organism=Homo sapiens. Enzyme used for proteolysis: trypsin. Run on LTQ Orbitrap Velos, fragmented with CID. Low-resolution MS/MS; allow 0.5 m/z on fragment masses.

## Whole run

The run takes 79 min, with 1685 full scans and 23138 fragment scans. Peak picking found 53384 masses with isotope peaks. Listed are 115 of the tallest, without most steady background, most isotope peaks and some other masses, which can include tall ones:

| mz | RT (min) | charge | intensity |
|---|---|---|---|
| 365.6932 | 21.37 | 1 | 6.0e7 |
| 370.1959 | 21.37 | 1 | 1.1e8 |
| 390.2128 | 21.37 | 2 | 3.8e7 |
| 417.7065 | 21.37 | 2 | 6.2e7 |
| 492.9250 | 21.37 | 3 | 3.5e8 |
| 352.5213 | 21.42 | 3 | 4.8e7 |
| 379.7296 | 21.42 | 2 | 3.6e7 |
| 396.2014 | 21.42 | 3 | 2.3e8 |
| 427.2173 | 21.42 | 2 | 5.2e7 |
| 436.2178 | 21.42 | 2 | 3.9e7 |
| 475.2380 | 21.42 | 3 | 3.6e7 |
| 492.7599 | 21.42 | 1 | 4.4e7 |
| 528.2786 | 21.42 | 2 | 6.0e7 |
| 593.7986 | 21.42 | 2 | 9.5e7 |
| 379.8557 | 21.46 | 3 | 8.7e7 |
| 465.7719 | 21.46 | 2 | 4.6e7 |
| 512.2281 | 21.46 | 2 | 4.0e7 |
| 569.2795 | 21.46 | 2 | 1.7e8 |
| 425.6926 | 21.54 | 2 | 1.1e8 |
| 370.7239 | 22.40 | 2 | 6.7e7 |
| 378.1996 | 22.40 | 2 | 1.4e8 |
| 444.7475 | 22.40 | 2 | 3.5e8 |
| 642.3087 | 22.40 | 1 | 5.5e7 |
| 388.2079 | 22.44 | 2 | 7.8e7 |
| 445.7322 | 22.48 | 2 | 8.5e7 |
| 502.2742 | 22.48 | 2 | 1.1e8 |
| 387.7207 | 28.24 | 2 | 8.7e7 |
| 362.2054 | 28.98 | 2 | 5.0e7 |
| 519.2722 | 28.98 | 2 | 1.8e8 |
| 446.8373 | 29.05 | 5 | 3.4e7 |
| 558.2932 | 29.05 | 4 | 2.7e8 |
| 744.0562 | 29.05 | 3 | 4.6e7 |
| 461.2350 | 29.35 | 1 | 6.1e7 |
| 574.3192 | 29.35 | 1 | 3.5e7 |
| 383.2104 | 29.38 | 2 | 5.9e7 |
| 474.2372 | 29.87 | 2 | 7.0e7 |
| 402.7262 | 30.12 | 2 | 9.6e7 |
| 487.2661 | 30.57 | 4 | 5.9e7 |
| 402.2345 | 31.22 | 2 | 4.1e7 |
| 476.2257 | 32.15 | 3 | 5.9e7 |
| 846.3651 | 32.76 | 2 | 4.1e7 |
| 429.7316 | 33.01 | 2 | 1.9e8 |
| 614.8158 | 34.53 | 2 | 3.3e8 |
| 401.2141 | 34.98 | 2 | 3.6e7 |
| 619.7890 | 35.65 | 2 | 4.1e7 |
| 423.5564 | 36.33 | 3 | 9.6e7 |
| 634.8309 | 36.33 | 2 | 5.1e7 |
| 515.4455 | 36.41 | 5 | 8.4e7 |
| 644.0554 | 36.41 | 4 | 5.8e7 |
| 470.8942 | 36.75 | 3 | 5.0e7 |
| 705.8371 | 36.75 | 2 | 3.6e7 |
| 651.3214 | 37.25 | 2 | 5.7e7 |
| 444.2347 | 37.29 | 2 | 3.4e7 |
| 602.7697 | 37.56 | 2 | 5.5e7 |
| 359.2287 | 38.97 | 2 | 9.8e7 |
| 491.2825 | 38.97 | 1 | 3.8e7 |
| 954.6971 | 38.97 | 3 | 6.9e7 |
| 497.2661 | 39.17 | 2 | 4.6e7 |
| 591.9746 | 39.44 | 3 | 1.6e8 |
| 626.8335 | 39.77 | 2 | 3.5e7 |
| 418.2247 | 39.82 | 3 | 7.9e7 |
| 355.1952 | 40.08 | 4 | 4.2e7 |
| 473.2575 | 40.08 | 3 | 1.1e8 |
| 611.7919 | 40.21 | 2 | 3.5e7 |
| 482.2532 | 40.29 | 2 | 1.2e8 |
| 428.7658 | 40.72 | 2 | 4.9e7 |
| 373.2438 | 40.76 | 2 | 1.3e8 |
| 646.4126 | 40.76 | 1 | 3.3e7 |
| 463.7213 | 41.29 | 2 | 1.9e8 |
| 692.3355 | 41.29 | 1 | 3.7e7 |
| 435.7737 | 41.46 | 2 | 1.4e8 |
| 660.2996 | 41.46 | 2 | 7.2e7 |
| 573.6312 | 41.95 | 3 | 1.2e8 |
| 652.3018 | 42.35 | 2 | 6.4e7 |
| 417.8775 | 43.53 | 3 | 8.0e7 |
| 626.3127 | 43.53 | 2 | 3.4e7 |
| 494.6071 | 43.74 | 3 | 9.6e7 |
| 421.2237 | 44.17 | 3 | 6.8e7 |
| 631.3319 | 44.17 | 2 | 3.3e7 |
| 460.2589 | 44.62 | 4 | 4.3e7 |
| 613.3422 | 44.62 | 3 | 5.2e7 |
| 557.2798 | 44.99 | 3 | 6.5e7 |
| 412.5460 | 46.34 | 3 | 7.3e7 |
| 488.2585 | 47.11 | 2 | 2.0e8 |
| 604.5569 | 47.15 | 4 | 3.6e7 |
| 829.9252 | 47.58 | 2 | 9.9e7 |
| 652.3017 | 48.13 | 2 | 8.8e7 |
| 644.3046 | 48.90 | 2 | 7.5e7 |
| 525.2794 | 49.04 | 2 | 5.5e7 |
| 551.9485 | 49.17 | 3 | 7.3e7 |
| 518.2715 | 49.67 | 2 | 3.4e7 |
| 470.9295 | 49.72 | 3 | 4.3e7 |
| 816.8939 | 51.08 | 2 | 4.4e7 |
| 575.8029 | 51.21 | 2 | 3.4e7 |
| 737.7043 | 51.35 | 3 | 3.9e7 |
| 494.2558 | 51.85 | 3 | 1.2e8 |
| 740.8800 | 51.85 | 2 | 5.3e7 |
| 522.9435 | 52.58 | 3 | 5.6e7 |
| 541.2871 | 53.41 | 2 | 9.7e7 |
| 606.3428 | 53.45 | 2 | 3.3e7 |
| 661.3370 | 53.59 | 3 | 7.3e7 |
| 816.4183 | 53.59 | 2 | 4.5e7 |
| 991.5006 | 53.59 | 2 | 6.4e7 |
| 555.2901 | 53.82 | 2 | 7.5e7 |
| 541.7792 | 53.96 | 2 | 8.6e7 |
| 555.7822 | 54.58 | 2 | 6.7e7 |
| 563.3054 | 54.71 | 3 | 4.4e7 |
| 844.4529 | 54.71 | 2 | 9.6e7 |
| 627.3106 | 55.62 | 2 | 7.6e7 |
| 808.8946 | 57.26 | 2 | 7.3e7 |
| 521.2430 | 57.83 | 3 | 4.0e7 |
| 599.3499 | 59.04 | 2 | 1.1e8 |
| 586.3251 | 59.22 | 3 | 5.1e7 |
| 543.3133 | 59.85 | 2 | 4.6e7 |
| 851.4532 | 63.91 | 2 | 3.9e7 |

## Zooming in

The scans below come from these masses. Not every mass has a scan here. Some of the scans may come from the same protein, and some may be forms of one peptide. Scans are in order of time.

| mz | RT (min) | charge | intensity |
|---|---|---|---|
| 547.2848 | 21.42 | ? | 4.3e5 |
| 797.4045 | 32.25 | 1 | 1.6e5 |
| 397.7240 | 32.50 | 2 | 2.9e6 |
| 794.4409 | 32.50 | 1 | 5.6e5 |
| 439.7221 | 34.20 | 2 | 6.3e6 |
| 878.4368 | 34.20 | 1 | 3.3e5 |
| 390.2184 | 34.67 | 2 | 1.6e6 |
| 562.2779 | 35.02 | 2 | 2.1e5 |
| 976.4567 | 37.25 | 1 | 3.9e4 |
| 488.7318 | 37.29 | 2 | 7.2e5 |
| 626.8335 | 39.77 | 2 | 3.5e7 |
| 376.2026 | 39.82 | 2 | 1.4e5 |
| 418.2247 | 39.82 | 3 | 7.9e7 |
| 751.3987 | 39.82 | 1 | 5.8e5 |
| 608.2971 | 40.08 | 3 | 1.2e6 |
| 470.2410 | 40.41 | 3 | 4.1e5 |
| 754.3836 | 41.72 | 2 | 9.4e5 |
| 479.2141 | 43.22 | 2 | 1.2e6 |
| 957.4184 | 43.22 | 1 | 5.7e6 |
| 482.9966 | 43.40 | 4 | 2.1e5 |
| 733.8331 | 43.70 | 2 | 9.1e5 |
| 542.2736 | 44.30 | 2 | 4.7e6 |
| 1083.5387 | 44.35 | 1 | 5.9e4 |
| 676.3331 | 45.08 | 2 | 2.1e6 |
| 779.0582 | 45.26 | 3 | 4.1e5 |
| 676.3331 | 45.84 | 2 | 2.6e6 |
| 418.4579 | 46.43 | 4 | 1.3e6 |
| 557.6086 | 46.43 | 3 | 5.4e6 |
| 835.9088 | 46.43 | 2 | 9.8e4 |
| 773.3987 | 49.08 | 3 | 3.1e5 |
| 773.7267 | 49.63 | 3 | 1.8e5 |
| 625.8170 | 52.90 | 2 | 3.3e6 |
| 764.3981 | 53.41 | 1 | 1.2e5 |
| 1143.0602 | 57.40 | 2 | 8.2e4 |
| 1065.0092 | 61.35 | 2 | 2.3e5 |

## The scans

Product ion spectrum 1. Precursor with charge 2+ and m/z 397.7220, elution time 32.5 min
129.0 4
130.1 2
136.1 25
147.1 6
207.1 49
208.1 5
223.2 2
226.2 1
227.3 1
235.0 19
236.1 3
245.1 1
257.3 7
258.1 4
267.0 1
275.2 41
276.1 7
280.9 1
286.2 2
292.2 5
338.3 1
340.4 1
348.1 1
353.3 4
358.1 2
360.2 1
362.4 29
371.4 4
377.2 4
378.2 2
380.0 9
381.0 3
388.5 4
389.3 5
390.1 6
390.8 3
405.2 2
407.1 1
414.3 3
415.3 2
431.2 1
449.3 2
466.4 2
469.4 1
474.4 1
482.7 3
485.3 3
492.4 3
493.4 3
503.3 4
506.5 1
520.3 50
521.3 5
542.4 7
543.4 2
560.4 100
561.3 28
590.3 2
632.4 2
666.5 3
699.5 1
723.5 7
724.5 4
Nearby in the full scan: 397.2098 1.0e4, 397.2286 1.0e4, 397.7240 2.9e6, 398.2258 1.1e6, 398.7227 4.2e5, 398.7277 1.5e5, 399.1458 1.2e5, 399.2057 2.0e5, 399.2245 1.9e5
Peaks accounted for: y1 147.1; y2 275.2; y3 390.1; y4 503.3; y5 560.4; y6 723.5; y6²⁺ 362.4; b2 235.0; b3 292.2; b4 405.2; b5 520.3; y1-H2O 129.0; y2-H2O 257.3; y4-H2O 485.3; y5-H2O 542.4; a2 207.1; immonium Y 136.1; b5 iso1 521.3; y5-H2O iso1 543.4; y5 iso1 561.3; y6 iso1 724.5
Candidate sequences: {"AYGLDKK": "99%"}
Protein: Heat shock cognate 71 kDa protein (HSPA8, P11142) (or a close relative)

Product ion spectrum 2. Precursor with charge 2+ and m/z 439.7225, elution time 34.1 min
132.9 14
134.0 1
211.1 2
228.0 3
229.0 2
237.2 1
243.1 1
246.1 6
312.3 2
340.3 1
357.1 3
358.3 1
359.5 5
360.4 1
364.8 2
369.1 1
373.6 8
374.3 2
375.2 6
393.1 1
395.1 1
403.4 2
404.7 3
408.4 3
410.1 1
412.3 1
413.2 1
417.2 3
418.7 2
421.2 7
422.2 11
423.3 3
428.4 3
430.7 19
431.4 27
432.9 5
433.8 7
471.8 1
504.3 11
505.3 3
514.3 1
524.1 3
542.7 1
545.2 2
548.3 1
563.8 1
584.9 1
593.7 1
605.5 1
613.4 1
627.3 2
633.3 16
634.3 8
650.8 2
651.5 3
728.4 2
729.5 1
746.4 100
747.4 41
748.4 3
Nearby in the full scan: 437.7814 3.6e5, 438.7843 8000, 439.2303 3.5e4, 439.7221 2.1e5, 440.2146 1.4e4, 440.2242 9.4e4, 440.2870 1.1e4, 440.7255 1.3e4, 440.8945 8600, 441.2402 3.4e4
Peaks accounted for: y1 132.9; y2 246.1; y5 651.5; b5 633.3; b6 746.4; b6²⁺ 373.6; b2-NH3 211.1; b6-H2O 728.4; y4 or b4 504.3; parent-H2O²⁺ 430.7; b5 iso1 634.3; b6 iso1 747.4
Candidate sequences: {"ARFEELN": "99%"}
Protein: Heat shock cognate 71 kDa protein (HSPA8, P11142) (or a close relative)

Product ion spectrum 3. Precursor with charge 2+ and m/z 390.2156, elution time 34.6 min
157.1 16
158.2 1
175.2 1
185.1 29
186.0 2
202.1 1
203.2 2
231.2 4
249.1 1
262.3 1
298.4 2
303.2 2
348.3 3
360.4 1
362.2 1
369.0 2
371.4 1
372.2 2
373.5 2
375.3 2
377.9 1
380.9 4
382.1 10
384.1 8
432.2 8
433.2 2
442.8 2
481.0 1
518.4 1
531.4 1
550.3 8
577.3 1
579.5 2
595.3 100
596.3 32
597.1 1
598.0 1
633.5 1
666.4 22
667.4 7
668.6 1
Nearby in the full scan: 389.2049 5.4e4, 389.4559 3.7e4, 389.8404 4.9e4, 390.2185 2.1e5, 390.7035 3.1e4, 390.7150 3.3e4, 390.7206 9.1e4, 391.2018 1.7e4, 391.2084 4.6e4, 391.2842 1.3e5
Peaks accounted for: y4 432.2; y5 595.3; y6 666.4; b2 185.1; b3 348.3; a2 157.1; parent-NH3²⁺ 382.1; y4 iso1 433.2; y5 iso1 596.3; y6 iso1 667.4
Candidate sequences: {"IAYGLDK": "80%", "LAYGLDK": "15%"}
The I/L forms fit the peaks equally well.
Protein: Heat shock cognate 71 kDa protein (HSPA8, P11142) (or a close relative)

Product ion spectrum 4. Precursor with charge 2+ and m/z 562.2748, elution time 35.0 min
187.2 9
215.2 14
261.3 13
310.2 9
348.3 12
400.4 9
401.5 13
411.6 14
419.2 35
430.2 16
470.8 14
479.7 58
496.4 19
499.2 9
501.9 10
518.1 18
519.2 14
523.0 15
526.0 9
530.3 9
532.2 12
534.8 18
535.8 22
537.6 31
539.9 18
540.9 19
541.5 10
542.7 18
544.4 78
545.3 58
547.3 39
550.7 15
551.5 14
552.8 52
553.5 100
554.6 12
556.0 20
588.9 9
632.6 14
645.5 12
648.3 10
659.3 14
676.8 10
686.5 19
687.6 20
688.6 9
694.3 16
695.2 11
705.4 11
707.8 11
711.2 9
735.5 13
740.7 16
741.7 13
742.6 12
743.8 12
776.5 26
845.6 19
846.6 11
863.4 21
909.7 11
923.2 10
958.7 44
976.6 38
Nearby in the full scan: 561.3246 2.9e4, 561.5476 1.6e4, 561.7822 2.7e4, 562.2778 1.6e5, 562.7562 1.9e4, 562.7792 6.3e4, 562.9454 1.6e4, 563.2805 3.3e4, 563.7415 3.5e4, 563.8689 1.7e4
Peaks accounted for: y2 261.3; y3 348.3; y4 419.2; y5 547.3; y6 648.3; y7 735.5; b2 215.2; b7 705.4; b8 776.5; b9 863.4; b10 976.6; y5-NH3 530.3; a2 187.2; parent-H2O²⁺ 553.5
Candidate sequences: {"TLSSSTQASLE": "50%", "TLSSSTQASIE": "50%"}
The I/L forms fit the peaks equally well.
Protein: Heat shock cognate 71 kDa protein (HSPA8, P11142) (or a close relative)

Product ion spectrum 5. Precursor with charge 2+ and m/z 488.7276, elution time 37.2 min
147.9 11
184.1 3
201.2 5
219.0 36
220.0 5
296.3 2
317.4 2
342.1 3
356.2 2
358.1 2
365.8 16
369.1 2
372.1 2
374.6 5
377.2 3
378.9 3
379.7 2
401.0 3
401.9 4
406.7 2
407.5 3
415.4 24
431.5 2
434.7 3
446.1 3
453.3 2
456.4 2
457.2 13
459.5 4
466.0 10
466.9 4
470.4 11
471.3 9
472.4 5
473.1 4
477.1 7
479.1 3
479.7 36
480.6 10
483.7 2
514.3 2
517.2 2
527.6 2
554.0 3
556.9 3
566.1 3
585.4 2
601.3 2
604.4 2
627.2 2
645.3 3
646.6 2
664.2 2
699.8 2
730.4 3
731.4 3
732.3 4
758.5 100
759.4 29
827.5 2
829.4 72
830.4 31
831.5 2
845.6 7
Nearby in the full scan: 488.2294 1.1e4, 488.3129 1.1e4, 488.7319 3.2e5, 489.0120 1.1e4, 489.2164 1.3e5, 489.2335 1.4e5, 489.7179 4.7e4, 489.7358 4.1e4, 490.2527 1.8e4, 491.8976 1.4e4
Peaks accounted for: y1 147.9; y6²⁺ 365.8; y7 829.4; b5 645.3; b6 758.5; y2-H2O 201.2; b5-H2O 627.2; y2 or a2 219.0; y7²⁺ or b7²⁺ 415.4; parent-H2O²⁺ 479.7; b6 iso1 759.4; y7 iso1 830.4
Candidate sequences: {"M[Oxidation]VNHFIAE": "90%"}
Protein: Heat shock cognate 71 kDa protein (HSPA8, P11142)

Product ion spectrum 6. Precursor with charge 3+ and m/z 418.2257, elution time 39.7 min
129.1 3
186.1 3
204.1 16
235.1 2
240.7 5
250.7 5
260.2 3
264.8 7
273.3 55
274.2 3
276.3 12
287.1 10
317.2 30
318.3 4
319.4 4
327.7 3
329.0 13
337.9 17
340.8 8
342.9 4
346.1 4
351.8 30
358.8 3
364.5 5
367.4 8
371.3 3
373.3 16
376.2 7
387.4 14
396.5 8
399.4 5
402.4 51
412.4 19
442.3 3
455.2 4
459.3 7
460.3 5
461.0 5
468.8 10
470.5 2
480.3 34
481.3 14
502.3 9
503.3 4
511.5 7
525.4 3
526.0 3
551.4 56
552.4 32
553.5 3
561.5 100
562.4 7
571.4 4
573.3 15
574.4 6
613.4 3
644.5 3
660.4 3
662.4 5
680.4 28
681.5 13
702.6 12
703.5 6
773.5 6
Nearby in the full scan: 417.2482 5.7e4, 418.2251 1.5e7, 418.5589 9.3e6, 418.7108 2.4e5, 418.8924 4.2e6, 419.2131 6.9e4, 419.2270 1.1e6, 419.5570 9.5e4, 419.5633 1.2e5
Peaks accounted for: y2 204.1; y3 317.2; y4 480.3; y5 551.4; y5²⁺ 276.3; y6 680.4; y6²⁺ 340.8; y7²⁺ 376.2; y10²⁺ 561.5; b2 260.2; b4 502.3; b5 573.3; b5²⁺ 287.1; b6²⁺ 351.8; b7 773.5; b7²⁺ 387.4; b8²⁺ 468.8; b9²⁺ 525.4; parent-H2O³⁺ 412.4; y4 iso1 481.3; b4 iso1 503.3; b5 iso1 574.4; y6 iso1 681.5
Candidate sequences: {"MKEIAEAYLGK": "99%"}
Protein: Heat shock cognate 71 kDa protein (HSPA8, P11142)

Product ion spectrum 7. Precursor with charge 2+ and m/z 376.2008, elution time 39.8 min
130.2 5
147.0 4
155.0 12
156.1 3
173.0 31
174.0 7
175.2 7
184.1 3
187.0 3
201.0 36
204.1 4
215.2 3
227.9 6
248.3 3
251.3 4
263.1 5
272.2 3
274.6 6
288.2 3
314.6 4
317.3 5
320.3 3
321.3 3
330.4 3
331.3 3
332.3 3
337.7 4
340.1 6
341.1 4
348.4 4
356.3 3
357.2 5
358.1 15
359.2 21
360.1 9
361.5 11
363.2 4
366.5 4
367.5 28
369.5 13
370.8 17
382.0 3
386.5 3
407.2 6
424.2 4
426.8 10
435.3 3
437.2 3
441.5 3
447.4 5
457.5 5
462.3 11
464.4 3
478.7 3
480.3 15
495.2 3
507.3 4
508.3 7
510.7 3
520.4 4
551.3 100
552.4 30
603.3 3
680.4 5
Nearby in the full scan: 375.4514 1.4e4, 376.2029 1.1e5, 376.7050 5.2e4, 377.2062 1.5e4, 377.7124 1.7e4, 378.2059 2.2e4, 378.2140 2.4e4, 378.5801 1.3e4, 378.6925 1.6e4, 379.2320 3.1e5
Relative to scan 6, this peptide measures about 501.27 Da lighter. The two peak together, so the shorter may have broken off the longer in the ion source. Shared peaks include scan 6's y2, y3, y4, y5 and y6. Moved by the same mass: that scan's b7 to 272.2 (b3 here).
Peaks accounted for: y2 204.1; y3 317.3; y4 480.3; y5 551.3; y6 680.4; b2 201.0; b3 272.2; b4 435.3; y4-H2O 462.3; a2 173.0; parent-H2O²⁺ 367.5; y5 iso1 552.4
Candidate sequences: {"AEAYLGK": "99%"}
Protein: Heat shock cognate 71 kDa protein (HSPA8, P11142) (or a close relative)

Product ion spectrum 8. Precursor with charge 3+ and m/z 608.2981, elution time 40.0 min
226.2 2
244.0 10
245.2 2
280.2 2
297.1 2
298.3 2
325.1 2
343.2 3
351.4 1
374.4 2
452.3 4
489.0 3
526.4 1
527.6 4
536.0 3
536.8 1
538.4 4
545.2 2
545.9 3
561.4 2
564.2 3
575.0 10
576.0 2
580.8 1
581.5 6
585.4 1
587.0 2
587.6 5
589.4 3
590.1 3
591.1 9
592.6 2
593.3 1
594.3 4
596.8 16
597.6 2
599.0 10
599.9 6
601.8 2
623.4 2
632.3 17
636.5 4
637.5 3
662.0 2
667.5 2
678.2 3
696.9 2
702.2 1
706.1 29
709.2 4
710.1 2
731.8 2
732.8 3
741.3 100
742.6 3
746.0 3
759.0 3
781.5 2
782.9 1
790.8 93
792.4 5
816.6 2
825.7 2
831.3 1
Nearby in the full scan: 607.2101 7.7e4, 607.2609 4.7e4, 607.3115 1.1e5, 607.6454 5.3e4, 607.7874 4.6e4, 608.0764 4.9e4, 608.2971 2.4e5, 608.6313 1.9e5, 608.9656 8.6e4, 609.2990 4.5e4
Peaks accounted for: y3 374.4; y5 636.5; y10²⁺ 575.0; y11²⁺ 632.3; y12²⁺ 706.1; y13²⁺ 741.3; y14²⁺ 790.8; b11²⁺ 594.3; b3-NH3 325.1
Candidate sequences: {"NQVAM[Oxidation]N[Deamidated]PTNTVFDAKR": "65%", "NQVAM[Oxidation]NPTN[Deamidated]TVFDAKR": "25%"}
These differ only in where the modification sits.
Protein: Heat shock cognate 71 kDa protein (HSPA8, P11142)

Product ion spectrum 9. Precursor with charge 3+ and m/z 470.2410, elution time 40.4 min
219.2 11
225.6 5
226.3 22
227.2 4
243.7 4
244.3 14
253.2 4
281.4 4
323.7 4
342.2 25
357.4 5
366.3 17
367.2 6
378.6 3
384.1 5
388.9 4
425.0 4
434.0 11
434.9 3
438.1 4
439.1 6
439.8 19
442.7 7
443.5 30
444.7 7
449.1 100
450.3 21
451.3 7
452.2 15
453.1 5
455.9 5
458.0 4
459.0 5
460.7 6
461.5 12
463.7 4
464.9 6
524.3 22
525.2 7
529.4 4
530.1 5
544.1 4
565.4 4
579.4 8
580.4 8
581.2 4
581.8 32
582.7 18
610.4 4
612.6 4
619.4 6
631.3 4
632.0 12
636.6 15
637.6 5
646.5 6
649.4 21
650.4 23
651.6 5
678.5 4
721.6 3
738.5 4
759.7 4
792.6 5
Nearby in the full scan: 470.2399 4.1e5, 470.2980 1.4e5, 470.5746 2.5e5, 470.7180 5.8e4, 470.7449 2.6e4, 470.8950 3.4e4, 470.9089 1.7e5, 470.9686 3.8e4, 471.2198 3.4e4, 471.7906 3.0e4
Peaks accounted for: y4 579.4; y5 650.4; y8²⁺ 524.3; y9²⁺ 581.8; a2 219.2; y5 iso1 651.6
Candidate sequences: {"M[Oxidation]VN[Deamidated]HFIAEFKR": "90%"}
Protein: Heat shock cognate 71 kDa protein (HSPA8, P11142)

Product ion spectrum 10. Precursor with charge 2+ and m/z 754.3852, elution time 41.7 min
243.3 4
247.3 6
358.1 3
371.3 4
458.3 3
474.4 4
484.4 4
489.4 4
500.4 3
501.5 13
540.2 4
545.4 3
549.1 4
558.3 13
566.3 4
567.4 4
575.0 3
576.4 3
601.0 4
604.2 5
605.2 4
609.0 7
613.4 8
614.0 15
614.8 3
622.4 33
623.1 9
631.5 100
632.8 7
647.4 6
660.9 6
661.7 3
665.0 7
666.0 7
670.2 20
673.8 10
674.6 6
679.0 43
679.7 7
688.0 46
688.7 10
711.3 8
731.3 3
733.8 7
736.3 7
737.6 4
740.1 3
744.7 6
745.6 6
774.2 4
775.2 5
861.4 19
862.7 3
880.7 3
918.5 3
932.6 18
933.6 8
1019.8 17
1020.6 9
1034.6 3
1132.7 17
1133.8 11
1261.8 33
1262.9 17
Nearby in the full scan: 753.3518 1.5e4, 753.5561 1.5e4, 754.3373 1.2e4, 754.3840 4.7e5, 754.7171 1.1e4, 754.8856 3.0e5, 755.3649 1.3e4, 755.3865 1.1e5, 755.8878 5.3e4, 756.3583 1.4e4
Peaks accounted for: y2 247.3; y4 489.4; y5 576.4; y6 647.4; b3 371.3; b4 458.3; b5 545.4; b8 861.4; b9 932.6; b10 1019.8; b11 1132.7; b12 1261.8; b12²⁺ 631.5; b13²⁺ 688.0; b10-H2O²⁺ 501.5; b12-H2O²⁺ 622.4; b13-H2O²⁺ 679.0; b9 iso1 933.6; b10 iso1 1020.6; b11 iso1 1133.8; b12 iso1 1262.9
Candidate sequences: {"RTLSSSTQASLEID": "50%", "RTLSSSTQASIEID": "50%"}
The I/L forms fit the peaks equally well.
Protein: Heat shock cognate 71 kDa protein (HSPA8, P11142) (or a close relative)

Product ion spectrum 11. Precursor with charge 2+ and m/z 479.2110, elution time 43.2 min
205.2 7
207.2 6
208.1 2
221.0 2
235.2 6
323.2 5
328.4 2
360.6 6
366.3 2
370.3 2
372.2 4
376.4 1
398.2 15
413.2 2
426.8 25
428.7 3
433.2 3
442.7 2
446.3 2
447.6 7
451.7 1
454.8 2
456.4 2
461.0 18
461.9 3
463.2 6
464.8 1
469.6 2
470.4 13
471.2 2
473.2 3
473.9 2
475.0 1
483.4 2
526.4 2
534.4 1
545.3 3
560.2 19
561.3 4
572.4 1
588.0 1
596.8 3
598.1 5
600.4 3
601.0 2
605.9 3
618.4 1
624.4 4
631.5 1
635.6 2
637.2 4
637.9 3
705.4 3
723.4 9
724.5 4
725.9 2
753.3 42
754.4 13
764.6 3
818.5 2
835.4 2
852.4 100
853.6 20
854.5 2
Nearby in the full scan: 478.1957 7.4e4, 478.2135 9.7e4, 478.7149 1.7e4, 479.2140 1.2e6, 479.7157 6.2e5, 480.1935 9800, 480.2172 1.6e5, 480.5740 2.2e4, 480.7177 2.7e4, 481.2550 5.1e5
Peaks accounted for: y2 205.2; y4 463.2; y5 560.2; y6 723.4; b2 235.2; b3 398.2; b5 624.4; b6 753.3; b7 852.4; y6-H2O 705.4; a2 207.2; parent-H2O²⁺ 470.4; y5 iso1 561.3; y6 iso1 724.5; b6 iso1 754.4; b7 iso1 853.6
Candidate sequences: {"SFYPEEVS": "99%"}
Protein: Heat shock cognate 71 kDa protein (HSPA8, P11142)

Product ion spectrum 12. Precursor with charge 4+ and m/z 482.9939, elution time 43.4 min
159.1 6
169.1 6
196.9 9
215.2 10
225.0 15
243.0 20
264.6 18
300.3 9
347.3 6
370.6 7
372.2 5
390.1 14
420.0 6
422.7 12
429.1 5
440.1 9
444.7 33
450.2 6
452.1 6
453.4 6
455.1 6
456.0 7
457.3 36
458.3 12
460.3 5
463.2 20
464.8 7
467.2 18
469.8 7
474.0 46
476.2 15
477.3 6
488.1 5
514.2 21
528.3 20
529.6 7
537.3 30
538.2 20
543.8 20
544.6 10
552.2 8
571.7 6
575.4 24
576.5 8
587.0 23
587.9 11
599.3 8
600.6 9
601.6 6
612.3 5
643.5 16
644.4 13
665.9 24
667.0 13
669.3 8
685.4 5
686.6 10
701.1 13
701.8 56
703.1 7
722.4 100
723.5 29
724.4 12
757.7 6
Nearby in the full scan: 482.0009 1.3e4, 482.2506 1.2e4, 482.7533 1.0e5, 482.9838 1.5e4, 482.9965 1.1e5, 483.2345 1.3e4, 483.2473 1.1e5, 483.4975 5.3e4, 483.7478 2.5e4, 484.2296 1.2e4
Peaks accounted for: y4 457.3; y5 528.3; y6 643.5; y10²⁺ 543.8; y12²⁺ 665.9; y12³⁺ 444.7; b4 599.3; b4²⁺ 300.3; b8²⁺ 537.3; b9²⁺ 587.0; b11²⁺ 701.8; immonium W 159.1; y4 iso1 458.3
Candidate sequences: {"M[Oxidation]KHWPFMVVNDAGRPK": "95%"}
Protein: Heat shock cognate 71 kDa protein (HSPA8, P11142)

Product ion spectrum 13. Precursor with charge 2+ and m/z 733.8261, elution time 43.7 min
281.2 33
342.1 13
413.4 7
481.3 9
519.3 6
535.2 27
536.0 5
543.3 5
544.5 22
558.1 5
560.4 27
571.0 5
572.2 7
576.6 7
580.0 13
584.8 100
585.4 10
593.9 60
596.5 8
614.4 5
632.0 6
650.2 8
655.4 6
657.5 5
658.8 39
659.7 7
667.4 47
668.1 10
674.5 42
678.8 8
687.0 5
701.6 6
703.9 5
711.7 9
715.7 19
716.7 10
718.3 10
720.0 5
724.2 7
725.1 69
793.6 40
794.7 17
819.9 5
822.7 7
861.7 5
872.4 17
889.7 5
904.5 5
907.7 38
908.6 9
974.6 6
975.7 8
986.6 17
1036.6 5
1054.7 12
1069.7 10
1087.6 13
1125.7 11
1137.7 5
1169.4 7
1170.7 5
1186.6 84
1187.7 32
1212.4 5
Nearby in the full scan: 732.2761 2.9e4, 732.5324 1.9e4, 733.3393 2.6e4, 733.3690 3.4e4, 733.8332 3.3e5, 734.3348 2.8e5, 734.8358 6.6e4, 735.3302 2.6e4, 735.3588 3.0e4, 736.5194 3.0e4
Peaks accounted for: y2 281.2; y4 481.3; y7 793.6; y8 907.7; y9 1054.7; y10 1125.7; b3 342.1; b4 413.4; b5 560.4; b6 674.5; b8 872.4; b9 986.6; b10 1087.6; b11 1186.6; y8-H2O 889.7; y9-H2O 1036.6; b5-NH3 543.3; b6-NH3 657.5; b10-H2O 1069.7; parent-H2O²⁺ 725.1; y7 iso1 794.7; y8 iso1 908.6; b11 iso1 1187.7
Candidate sequences: {"NQVAM[Oxidation]NPTNTVFD": "99%"}
Protein: Heat shock cognate 71 kDa protein (HSPA8, P11142)

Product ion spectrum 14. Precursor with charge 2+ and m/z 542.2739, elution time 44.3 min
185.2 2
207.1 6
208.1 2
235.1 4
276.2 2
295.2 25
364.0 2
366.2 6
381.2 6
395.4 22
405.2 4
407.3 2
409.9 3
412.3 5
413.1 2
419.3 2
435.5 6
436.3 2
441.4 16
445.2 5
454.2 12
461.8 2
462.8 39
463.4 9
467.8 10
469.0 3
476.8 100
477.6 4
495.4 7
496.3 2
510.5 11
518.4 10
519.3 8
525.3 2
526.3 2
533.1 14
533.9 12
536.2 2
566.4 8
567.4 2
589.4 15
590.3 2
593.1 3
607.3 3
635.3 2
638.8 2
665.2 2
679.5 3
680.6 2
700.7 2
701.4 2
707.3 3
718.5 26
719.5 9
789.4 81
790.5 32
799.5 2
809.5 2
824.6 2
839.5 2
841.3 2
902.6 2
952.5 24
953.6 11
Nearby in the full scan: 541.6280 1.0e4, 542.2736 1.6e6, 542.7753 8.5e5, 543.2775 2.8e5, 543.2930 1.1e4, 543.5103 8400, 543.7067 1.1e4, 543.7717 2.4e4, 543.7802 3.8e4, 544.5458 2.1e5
Peaks accounted for: y2 295.2; y3 366.2; y4 495.4; y5 566.4; y6 679.5; b3 405.2; b4 518.4; b5 589.4; b6 718.5; b7 789.4; b7²⁺ 395.4; b8 952.5; b8²⁺ 476.8; parent-H2O²⁺ 533.1; y4 iso1 496.3; y5 iso1 567.4; b5 iso1 590.3; b6 iso1 719.5; b7 iso1 790.5; b8 iso1 953.6
Candidate sequences: {"M[Oxidation]KEIAEAYL": "99%"}
Protein: Heat shock cognate 71 kDa protein (HSPA8, P11142) (or a close relative)

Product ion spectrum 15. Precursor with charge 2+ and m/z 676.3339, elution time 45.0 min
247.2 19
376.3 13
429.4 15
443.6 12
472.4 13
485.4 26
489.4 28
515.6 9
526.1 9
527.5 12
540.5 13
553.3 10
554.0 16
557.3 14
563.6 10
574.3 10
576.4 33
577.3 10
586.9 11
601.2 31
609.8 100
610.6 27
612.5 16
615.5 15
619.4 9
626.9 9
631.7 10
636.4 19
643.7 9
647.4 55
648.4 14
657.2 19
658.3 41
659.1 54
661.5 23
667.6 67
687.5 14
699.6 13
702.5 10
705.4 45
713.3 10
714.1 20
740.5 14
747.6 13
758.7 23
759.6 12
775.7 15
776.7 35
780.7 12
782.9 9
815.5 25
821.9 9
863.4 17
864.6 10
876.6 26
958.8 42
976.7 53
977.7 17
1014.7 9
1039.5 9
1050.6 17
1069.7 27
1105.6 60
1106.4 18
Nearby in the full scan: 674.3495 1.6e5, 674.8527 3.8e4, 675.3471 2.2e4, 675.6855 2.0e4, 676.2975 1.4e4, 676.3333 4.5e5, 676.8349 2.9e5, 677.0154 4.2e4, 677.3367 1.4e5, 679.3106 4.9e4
Peaks accounted for: y2 247.2; y3 376.3; y4 489.4; y5 576.4; y6 647.4; y7 775.7; y8 876.6; y10 1050.6; b7 705.4; b8 776.7; b9 863.4; b10 976.7; b11 1105.6; b7-H2O 687.5; parent-H2O²⁺ 667.6; y6 iso1 648.4; b10 iso1 977.7; b11 iso1 1106.4
Candidate sequences: {"TLSSSTQASLEID": "50%", "TLSSSTQASIEID": "50%"}
The I/L forms fit the peaks equally well.
Protein: Heat shock cognate 71 kDa protein (HSPA8, P11142) (or a close relative)

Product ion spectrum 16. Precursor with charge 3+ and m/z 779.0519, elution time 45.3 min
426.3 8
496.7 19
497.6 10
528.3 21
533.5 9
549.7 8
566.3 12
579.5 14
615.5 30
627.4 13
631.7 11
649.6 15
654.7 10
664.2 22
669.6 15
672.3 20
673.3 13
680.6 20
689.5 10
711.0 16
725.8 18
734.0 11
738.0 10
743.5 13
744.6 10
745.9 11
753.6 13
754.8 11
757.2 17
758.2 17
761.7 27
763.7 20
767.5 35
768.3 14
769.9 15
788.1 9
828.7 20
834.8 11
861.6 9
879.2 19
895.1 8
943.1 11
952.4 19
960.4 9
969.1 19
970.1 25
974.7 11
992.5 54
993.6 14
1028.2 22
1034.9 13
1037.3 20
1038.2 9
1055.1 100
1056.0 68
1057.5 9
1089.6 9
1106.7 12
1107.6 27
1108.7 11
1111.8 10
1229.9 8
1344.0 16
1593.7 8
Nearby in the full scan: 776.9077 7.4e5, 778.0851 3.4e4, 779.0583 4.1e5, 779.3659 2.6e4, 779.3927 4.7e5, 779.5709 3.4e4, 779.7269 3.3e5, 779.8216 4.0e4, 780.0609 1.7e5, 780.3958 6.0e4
Peaks accounted for: y5 579.5; y6 680.6; y9 992.5; y10 1106.7; y11²⁺ 627.4; y18²⁺ 969.1; y20²⁺ 1055.1; y21²⁺ 1111.8; b7 669.6; b12 1229.9; b12²⁺ 615.5; b13 1344.0; b16²⁺ 828.7; b17²⁺ 879.2; y9-H2O 974.7; y10-NH3 1089.6; b8-NH3 or y14-H2O²⁺ 767.5; y9 iso1 993.6
Candidate sequences: {"LIGDAAKN[Deamidated]QVAM[Oxidation]NPTNTVFDAK": "50%", "LIGDAAKNQ[Deamidated]VAM[Oxidation]NPTNTVFDAK": "30%"}
These differ only in where the modification sits.
Protein: Heat shock cognate 71 kDa protein (HSPA8, P11142)

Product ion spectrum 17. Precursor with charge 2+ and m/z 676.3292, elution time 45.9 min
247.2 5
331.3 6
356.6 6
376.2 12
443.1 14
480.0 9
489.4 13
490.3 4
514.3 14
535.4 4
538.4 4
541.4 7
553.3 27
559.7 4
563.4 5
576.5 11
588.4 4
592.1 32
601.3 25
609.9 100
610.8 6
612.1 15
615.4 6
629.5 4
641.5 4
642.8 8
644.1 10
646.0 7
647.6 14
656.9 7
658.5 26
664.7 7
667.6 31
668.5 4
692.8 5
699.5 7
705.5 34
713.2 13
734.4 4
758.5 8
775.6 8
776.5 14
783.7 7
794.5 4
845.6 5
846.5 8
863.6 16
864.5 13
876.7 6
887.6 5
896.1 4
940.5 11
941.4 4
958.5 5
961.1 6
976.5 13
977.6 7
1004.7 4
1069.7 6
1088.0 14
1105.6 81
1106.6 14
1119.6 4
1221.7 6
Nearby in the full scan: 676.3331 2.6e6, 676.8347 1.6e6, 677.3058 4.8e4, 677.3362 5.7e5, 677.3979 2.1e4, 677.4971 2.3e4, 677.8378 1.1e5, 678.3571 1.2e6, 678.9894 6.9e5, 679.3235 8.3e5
Peaks accounted for: y2 247.2; y3 376.2; y4 489.4; y5 576.5; y6 647.6; y7 775.6; y8 876.7; b7 705.5; b8 776.5; b9 863.6; b10 976.5; b11 1105.6; y6-H2O 629.5; y11-H2O 1119.6; b9-H2O 845.6; b9-NH3 846.5; b10-H2O 958.5; b8-H2O or y7-NH3 758.5; parent-H2O²⁺ 667.6; y4 iso1 490.3; b10 iso1 977.6; b11 iso1 1106.6
Candidate sequences: {"TLSSSTQASLEID": "50%", "TLSSSTQASIEID": "50%"}
The I/L forms fit the peaks equally well.
Protein: Heat shock cognate 71 kDa protein (HSPA8, P11142) (or a close relative)

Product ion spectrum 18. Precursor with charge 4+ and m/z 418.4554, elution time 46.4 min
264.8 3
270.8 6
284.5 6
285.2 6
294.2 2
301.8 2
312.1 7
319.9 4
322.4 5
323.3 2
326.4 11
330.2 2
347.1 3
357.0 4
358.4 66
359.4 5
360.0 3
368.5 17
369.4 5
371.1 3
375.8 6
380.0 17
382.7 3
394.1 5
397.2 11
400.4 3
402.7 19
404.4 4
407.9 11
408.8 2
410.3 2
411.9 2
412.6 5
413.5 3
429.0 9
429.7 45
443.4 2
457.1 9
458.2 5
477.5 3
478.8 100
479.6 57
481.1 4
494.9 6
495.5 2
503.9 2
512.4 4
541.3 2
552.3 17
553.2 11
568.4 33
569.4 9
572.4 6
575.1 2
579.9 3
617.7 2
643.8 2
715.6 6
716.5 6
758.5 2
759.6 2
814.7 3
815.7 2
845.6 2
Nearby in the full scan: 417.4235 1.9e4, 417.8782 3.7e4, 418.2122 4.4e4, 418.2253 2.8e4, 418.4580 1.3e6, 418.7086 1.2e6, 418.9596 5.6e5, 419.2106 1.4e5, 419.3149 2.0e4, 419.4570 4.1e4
Peaks accounted for: y3 400.4; y7 758.5; y7²⁺ 380.0; y8²⁺ 429.7; y9²⁺ 478.8; y10²⁺ 552.3; b4 568.4; b5²⁺ 358.4; b6²⁺ 407.9; b9²⁺ 572.4; b7²⁺ or y4 457.1; b4 iso1 569.4
Candidate sequences: {"HWPFM[Oxidation]VVN[Deamidated]DAGRPK": "95%"}
Protein: Heat shock cognate 71 kDa protein (HSPA8, P11142)

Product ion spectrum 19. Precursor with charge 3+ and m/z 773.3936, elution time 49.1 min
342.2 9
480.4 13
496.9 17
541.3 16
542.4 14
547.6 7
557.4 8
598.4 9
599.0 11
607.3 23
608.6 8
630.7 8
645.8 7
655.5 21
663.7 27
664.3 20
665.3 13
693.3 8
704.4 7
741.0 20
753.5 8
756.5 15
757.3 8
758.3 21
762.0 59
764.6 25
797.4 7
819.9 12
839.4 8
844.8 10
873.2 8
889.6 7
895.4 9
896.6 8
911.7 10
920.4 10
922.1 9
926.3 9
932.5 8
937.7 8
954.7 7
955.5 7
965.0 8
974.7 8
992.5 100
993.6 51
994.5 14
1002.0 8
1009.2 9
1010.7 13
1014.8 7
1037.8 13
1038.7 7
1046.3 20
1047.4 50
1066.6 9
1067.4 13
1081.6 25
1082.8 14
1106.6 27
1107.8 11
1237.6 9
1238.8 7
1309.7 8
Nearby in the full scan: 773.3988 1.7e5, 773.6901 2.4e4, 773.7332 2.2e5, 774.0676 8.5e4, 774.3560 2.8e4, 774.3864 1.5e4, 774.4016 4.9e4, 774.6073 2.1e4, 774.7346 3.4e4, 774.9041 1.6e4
Peaks accounted for: y4 480.4; y8 895.4; y9 992.5; y10 1106.6; y11 1237.6; y13²⁺ 704.4; y16²⁺ 889.6; b10 1010.7; b11 1081.6; b13²⁺ 664.3; b16²⁺ 819.9; y12-H2O²⁺ 645.8; y19-H2O²⁺ 1009.2; y9²⁺ or b10-H2O²⁺ 496.9; b6 or b11²⁺ 541.3; b11 iso1 1082.8; y10 iso1 1107.8; y11 iso1 1238.8
Candidate sequences: {"LIGDAAKNQVAMNPTNTVFDAK": "99%"}
Protein: Heat shock cognate 71 kDa protein (HSPA8, P11142)

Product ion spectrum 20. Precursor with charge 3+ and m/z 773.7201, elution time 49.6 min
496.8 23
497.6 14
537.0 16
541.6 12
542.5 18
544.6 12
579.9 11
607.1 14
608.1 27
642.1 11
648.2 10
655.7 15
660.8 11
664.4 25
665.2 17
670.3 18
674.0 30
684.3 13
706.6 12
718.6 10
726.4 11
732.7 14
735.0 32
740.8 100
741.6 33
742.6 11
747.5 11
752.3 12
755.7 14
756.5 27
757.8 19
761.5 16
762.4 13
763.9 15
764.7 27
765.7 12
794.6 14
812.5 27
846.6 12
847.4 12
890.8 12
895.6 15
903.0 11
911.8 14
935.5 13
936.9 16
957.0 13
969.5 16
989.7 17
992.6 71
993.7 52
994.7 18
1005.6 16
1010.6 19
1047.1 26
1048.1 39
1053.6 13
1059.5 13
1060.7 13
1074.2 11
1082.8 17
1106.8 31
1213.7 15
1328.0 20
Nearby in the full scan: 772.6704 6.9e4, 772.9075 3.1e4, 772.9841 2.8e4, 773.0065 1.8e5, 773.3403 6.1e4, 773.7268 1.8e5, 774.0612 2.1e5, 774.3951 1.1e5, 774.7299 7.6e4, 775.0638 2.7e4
Peaks accounted for: y7 794.6; y8 895.6; y9 992.6; y10 1106.8; y20²⁺ 1047.1; b6 541.6; b11 1082.8; b12 1213.7; b13 1328.0; b15²⁺ 763.9; y9 iso1 993.7
Candidate sequences: {"LIGDAAKN[Deamidated]QVAMNPTNTVFDAK": "15%", "LIGDAAKNQ[Deamidated]VAMNPTNTVFDAK": "10%", "LIGDAAKNQVAMN[Deamidated]PTNTVFDAK": "5%"}
These differ only in where the modification sits.
Protein: Heat shock cognate 71 kDa protein (HSPA8, P11142), if the peptide is right

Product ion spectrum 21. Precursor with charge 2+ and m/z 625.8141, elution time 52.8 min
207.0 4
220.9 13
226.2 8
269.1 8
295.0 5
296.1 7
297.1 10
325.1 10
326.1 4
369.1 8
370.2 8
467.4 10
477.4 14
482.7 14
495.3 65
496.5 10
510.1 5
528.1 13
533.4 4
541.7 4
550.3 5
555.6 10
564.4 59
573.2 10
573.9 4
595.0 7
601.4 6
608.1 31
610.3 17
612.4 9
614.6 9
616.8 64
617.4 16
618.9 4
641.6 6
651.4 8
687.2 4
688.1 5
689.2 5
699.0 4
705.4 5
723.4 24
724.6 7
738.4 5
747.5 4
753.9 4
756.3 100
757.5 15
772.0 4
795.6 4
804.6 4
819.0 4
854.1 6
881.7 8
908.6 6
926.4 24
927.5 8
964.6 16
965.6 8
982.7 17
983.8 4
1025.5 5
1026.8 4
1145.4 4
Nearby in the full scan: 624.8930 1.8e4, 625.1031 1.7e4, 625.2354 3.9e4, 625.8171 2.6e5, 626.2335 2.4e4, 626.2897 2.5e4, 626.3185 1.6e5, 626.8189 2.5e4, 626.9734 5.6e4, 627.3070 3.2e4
Peaks accounted for: y2 269.1; y3 370.2; y5 528.1; y7 756.3; y9 926.4; y10 1025.5; b3 226.2; b4 325.1; b6 495.3; b7 610.3; b8 723.4; y5-H2O 510.1; b6-H2O 477.4; b8-H2O 705.4; b11-H2O 964.6; a4 297.1; parent-H2O²⁺ 616.8; y7 iso1 757.5; y9 iso1 927.5; b11-H2O iso1 965.6
Candidate sequences: {"GPAVGIDLGTTYS": "99%"}
Protein: Heat shock cognate 71 kDa protein (HSPA8, P11142)

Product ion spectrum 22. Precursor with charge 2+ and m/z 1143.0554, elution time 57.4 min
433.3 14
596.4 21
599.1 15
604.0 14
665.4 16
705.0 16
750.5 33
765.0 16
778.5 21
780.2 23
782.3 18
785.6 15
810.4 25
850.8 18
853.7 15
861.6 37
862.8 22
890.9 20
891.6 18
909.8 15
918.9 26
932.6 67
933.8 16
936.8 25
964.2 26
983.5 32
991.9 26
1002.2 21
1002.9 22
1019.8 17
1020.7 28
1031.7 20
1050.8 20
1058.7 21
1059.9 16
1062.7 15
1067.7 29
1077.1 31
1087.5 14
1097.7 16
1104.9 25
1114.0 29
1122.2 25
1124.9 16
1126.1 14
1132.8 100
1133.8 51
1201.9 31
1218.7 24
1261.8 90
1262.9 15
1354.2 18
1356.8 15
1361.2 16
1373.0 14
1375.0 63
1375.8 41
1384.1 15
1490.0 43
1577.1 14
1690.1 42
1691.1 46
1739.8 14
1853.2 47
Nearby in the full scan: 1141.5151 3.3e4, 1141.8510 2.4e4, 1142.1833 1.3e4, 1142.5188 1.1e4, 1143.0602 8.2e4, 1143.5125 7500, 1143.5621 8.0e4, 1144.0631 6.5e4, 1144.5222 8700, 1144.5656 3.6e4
Peaks accounted for: y4 433.3; y5 596.4; b8 861.6; b9 932.6; b10 1019.8; b11 1132.8; b12 1261.8; b13 1375.0; b14 1490.0; b15 1577.1; b16 1690.1; b17 1853.2; b18²⁺ 991.9; y7-H2O 778.5; b13-H2O 1356.8; b8 iso1 862.8; b9 iso1 933.8; b11 iso1 1133.8; b12 iso1 1262.9; b16 iso1 1691.1
Candidate sequences: {"RTLSSSTQASIEIDSLYEGID": "99%"}
Protein: Heat shock cognate 71 kDa protein (HSPA8, P11142)

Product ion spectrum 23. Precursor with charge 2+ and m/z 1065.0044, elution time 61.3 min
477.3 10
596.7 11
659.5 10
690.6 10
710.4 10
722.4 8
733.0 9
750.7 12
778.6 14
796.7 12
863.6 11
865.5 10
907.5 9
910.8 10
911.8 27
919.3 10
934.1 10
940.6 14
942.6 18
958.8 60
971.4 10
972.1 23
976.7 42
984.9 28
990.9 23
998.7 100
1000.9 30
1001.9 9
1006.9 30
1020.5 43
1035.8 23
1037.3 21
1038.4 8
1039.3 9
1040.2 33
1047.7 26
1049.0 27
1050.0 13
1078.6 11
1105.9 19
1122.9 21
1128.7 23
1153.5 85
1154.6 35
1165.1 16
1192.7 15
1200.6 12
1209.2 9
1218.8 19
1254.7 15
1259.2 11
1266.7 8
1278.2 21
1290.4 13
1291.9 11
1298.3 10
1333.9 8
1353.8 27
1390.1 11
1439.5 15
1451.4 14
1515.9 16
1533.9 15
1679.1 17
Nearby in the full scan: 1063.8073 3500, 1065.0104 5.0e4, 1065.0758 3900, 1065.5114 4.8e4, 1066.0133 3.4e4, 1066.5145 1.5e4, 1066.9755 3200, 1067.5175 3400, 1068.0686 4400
Against scan 22, this peptide measures about 156.10 Da lighter. The peaks in common include scan 22's y5. Moved by the same mass: that scan's b10 to 863.6 (b9 here), b11 to 976.7 (b10 here), b13 to 1218.8 (b12 here), b14 to 1333.9 (b13 here), b16 to 1533.9 (b15 here).
Peaks accounted for: y5 596.7; y7 796.7; y8 911.8; y10 1153.5; y11 1266.7; y12 1353.8; b9 863.6; b10 976.7; b12 1218.8; b13 1333.9; b15 1533.9; y7-H2O 778.6; b10-H2O 958.8; b15-H2O 1515.9; b16-H2O 1679.1; y10 iso1 1154.6
Candidate sequences: {"TLSSSTQASIEIDSLYEGID": "90%"}
Protein: Heat shock cognate 71 kDa protein (HSPA8, P11142)

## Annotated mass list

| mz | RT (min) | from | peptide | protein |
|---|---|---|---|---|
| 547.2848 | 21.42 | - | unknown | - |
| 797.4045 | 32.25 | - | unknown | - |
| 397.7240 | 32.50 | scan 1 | AYGLDKK | HSPA8 (or a close relative) |
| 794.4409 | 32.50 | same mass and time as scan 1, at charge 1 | AYGLDKK | HSPA8 (or a close relative) |
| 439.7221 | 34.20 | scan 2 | ARFEELN | HSPA8 (or a close relative) |
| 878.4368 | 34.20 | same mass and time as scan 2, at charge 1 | ARFEELN | HSPA8 (or a close relative) |
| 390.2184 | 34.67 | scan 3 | IAYGLDK (I or L uncertain) | HSPA8 (or a close relative) |
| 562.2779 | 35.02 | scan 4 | TLSSSTQASLE (I or L uncertain) | HSPA8 (or a close relative) |
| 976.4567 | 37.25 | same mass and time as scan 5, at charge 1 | M[Oxidation]VNHFIAE | HSPA8 |
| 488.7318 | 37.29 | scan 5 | M[Oxidation]VNHFIAE | HSPA8 |
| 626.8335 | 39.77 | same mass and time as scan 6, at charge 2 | MKEIAEAYLGK | HSPA8 |
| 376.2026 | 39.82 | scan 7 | AEAYLGK | HSPA8 (or a close relative) |
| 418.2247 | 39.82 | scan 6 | MKEIAEAYLGK | HSPA8 |
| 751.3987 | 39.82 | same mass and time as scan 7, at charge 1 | AEAYLGK | HSPA8 (or a close relative) |
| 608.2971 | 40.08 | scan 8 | NQVAM[Oxidation]N[Deamidated]PTNTVFDAKR (site uncertain) | HSPA8 |
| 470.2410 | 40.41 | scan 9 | M[Oxidation]VN[Deamidated]HFIAEFKR | HSPA8 |
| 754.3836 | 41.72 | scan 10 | RTLSSSTQASLEID (I or L uncertain) | HSPA8 (or a close relative) |
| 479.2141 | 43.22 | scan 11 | SFYPEEVS | HSPA8 |
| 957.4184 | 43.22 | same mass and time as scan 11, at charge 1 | SFYPEEVS | HSPA8 |
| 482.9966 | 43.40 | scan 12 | M[Oxidation]KHWPFMVVNDAGRPK | HSPA8 |
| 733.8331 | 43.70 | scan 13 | NQVAM[Oxidation]NPTNTVFD | HSPA8 |
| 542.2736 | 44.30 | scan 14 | M[Oxidation]KEIAEAYL | HSPA8 (or a close relative) |
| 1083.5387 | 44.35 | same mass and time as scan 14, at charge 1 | M[Oxidation]KEIAEAYL | HSPA8 (or a close relative) |
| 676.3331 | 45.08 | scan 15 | TLSSSTQASLEID (I or L uncertain) | HSPA8 (or a close relative) |
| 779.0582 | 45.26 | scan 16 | LIGDAAKN[Deamidated]QVAM[Oxidation]NPTNTVFDAK (site uncertain) | HSPA8 |
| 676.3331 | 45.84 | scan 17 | TLSSSTQASLEID (I or L uncertain) | HSPA8 (or a close relative) |
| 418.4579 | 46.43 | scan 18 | HWPFM[Oxidation]VVN[Deamidated]DAGRPK | HSPA8 |
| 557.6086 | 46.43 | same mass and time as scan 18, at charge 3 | HWPFM[Oxidation]VVN[Deamidated]DAGRPK | HSPA8 |
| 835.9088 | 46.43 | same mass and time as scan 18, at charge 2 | HWPFM[Oxidation]VVN[Deamidated]DAGRPK | HSPA8 |
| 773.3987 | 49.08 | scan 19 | LIGDAAKNQVAMNPTNTVFDAK | HSPA8 |
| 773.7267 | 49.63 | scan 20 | LIGDAAKN[Deamidated]QVAMNPTNTVFDAK (only a guess) | HSPA8, if the peptide is right |
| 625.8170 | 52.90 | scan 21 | GPAVGIDLGTTYS | HSPA8 |
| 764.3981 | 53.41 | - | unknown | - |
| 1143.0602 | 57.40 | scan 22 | RTLSSSTQASIEIDSLYEGID | HSPA8 |
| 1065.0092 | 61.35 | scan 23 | TLSSSTQASIEIDSLYEGID | HSPA8 |

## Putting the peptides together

- Scans 1, 2, 3, 4, 5, 6, 7, 8, 9, 10, 11, 12, 13, 14, 15, 16, 17, 18, 19, 21, 22 and 23: 20 peptides of Heat shock cognate 71 kDa protein (HSPA8, P11142). These scans cover residues 4-16, 50-72, 87-102, 113-120, 127-137, 181-188, 237-247, 272-292 and 300-306 of its 646 residues. 8 of the peptides could also come from a close relative. Scan 20 may belong here too.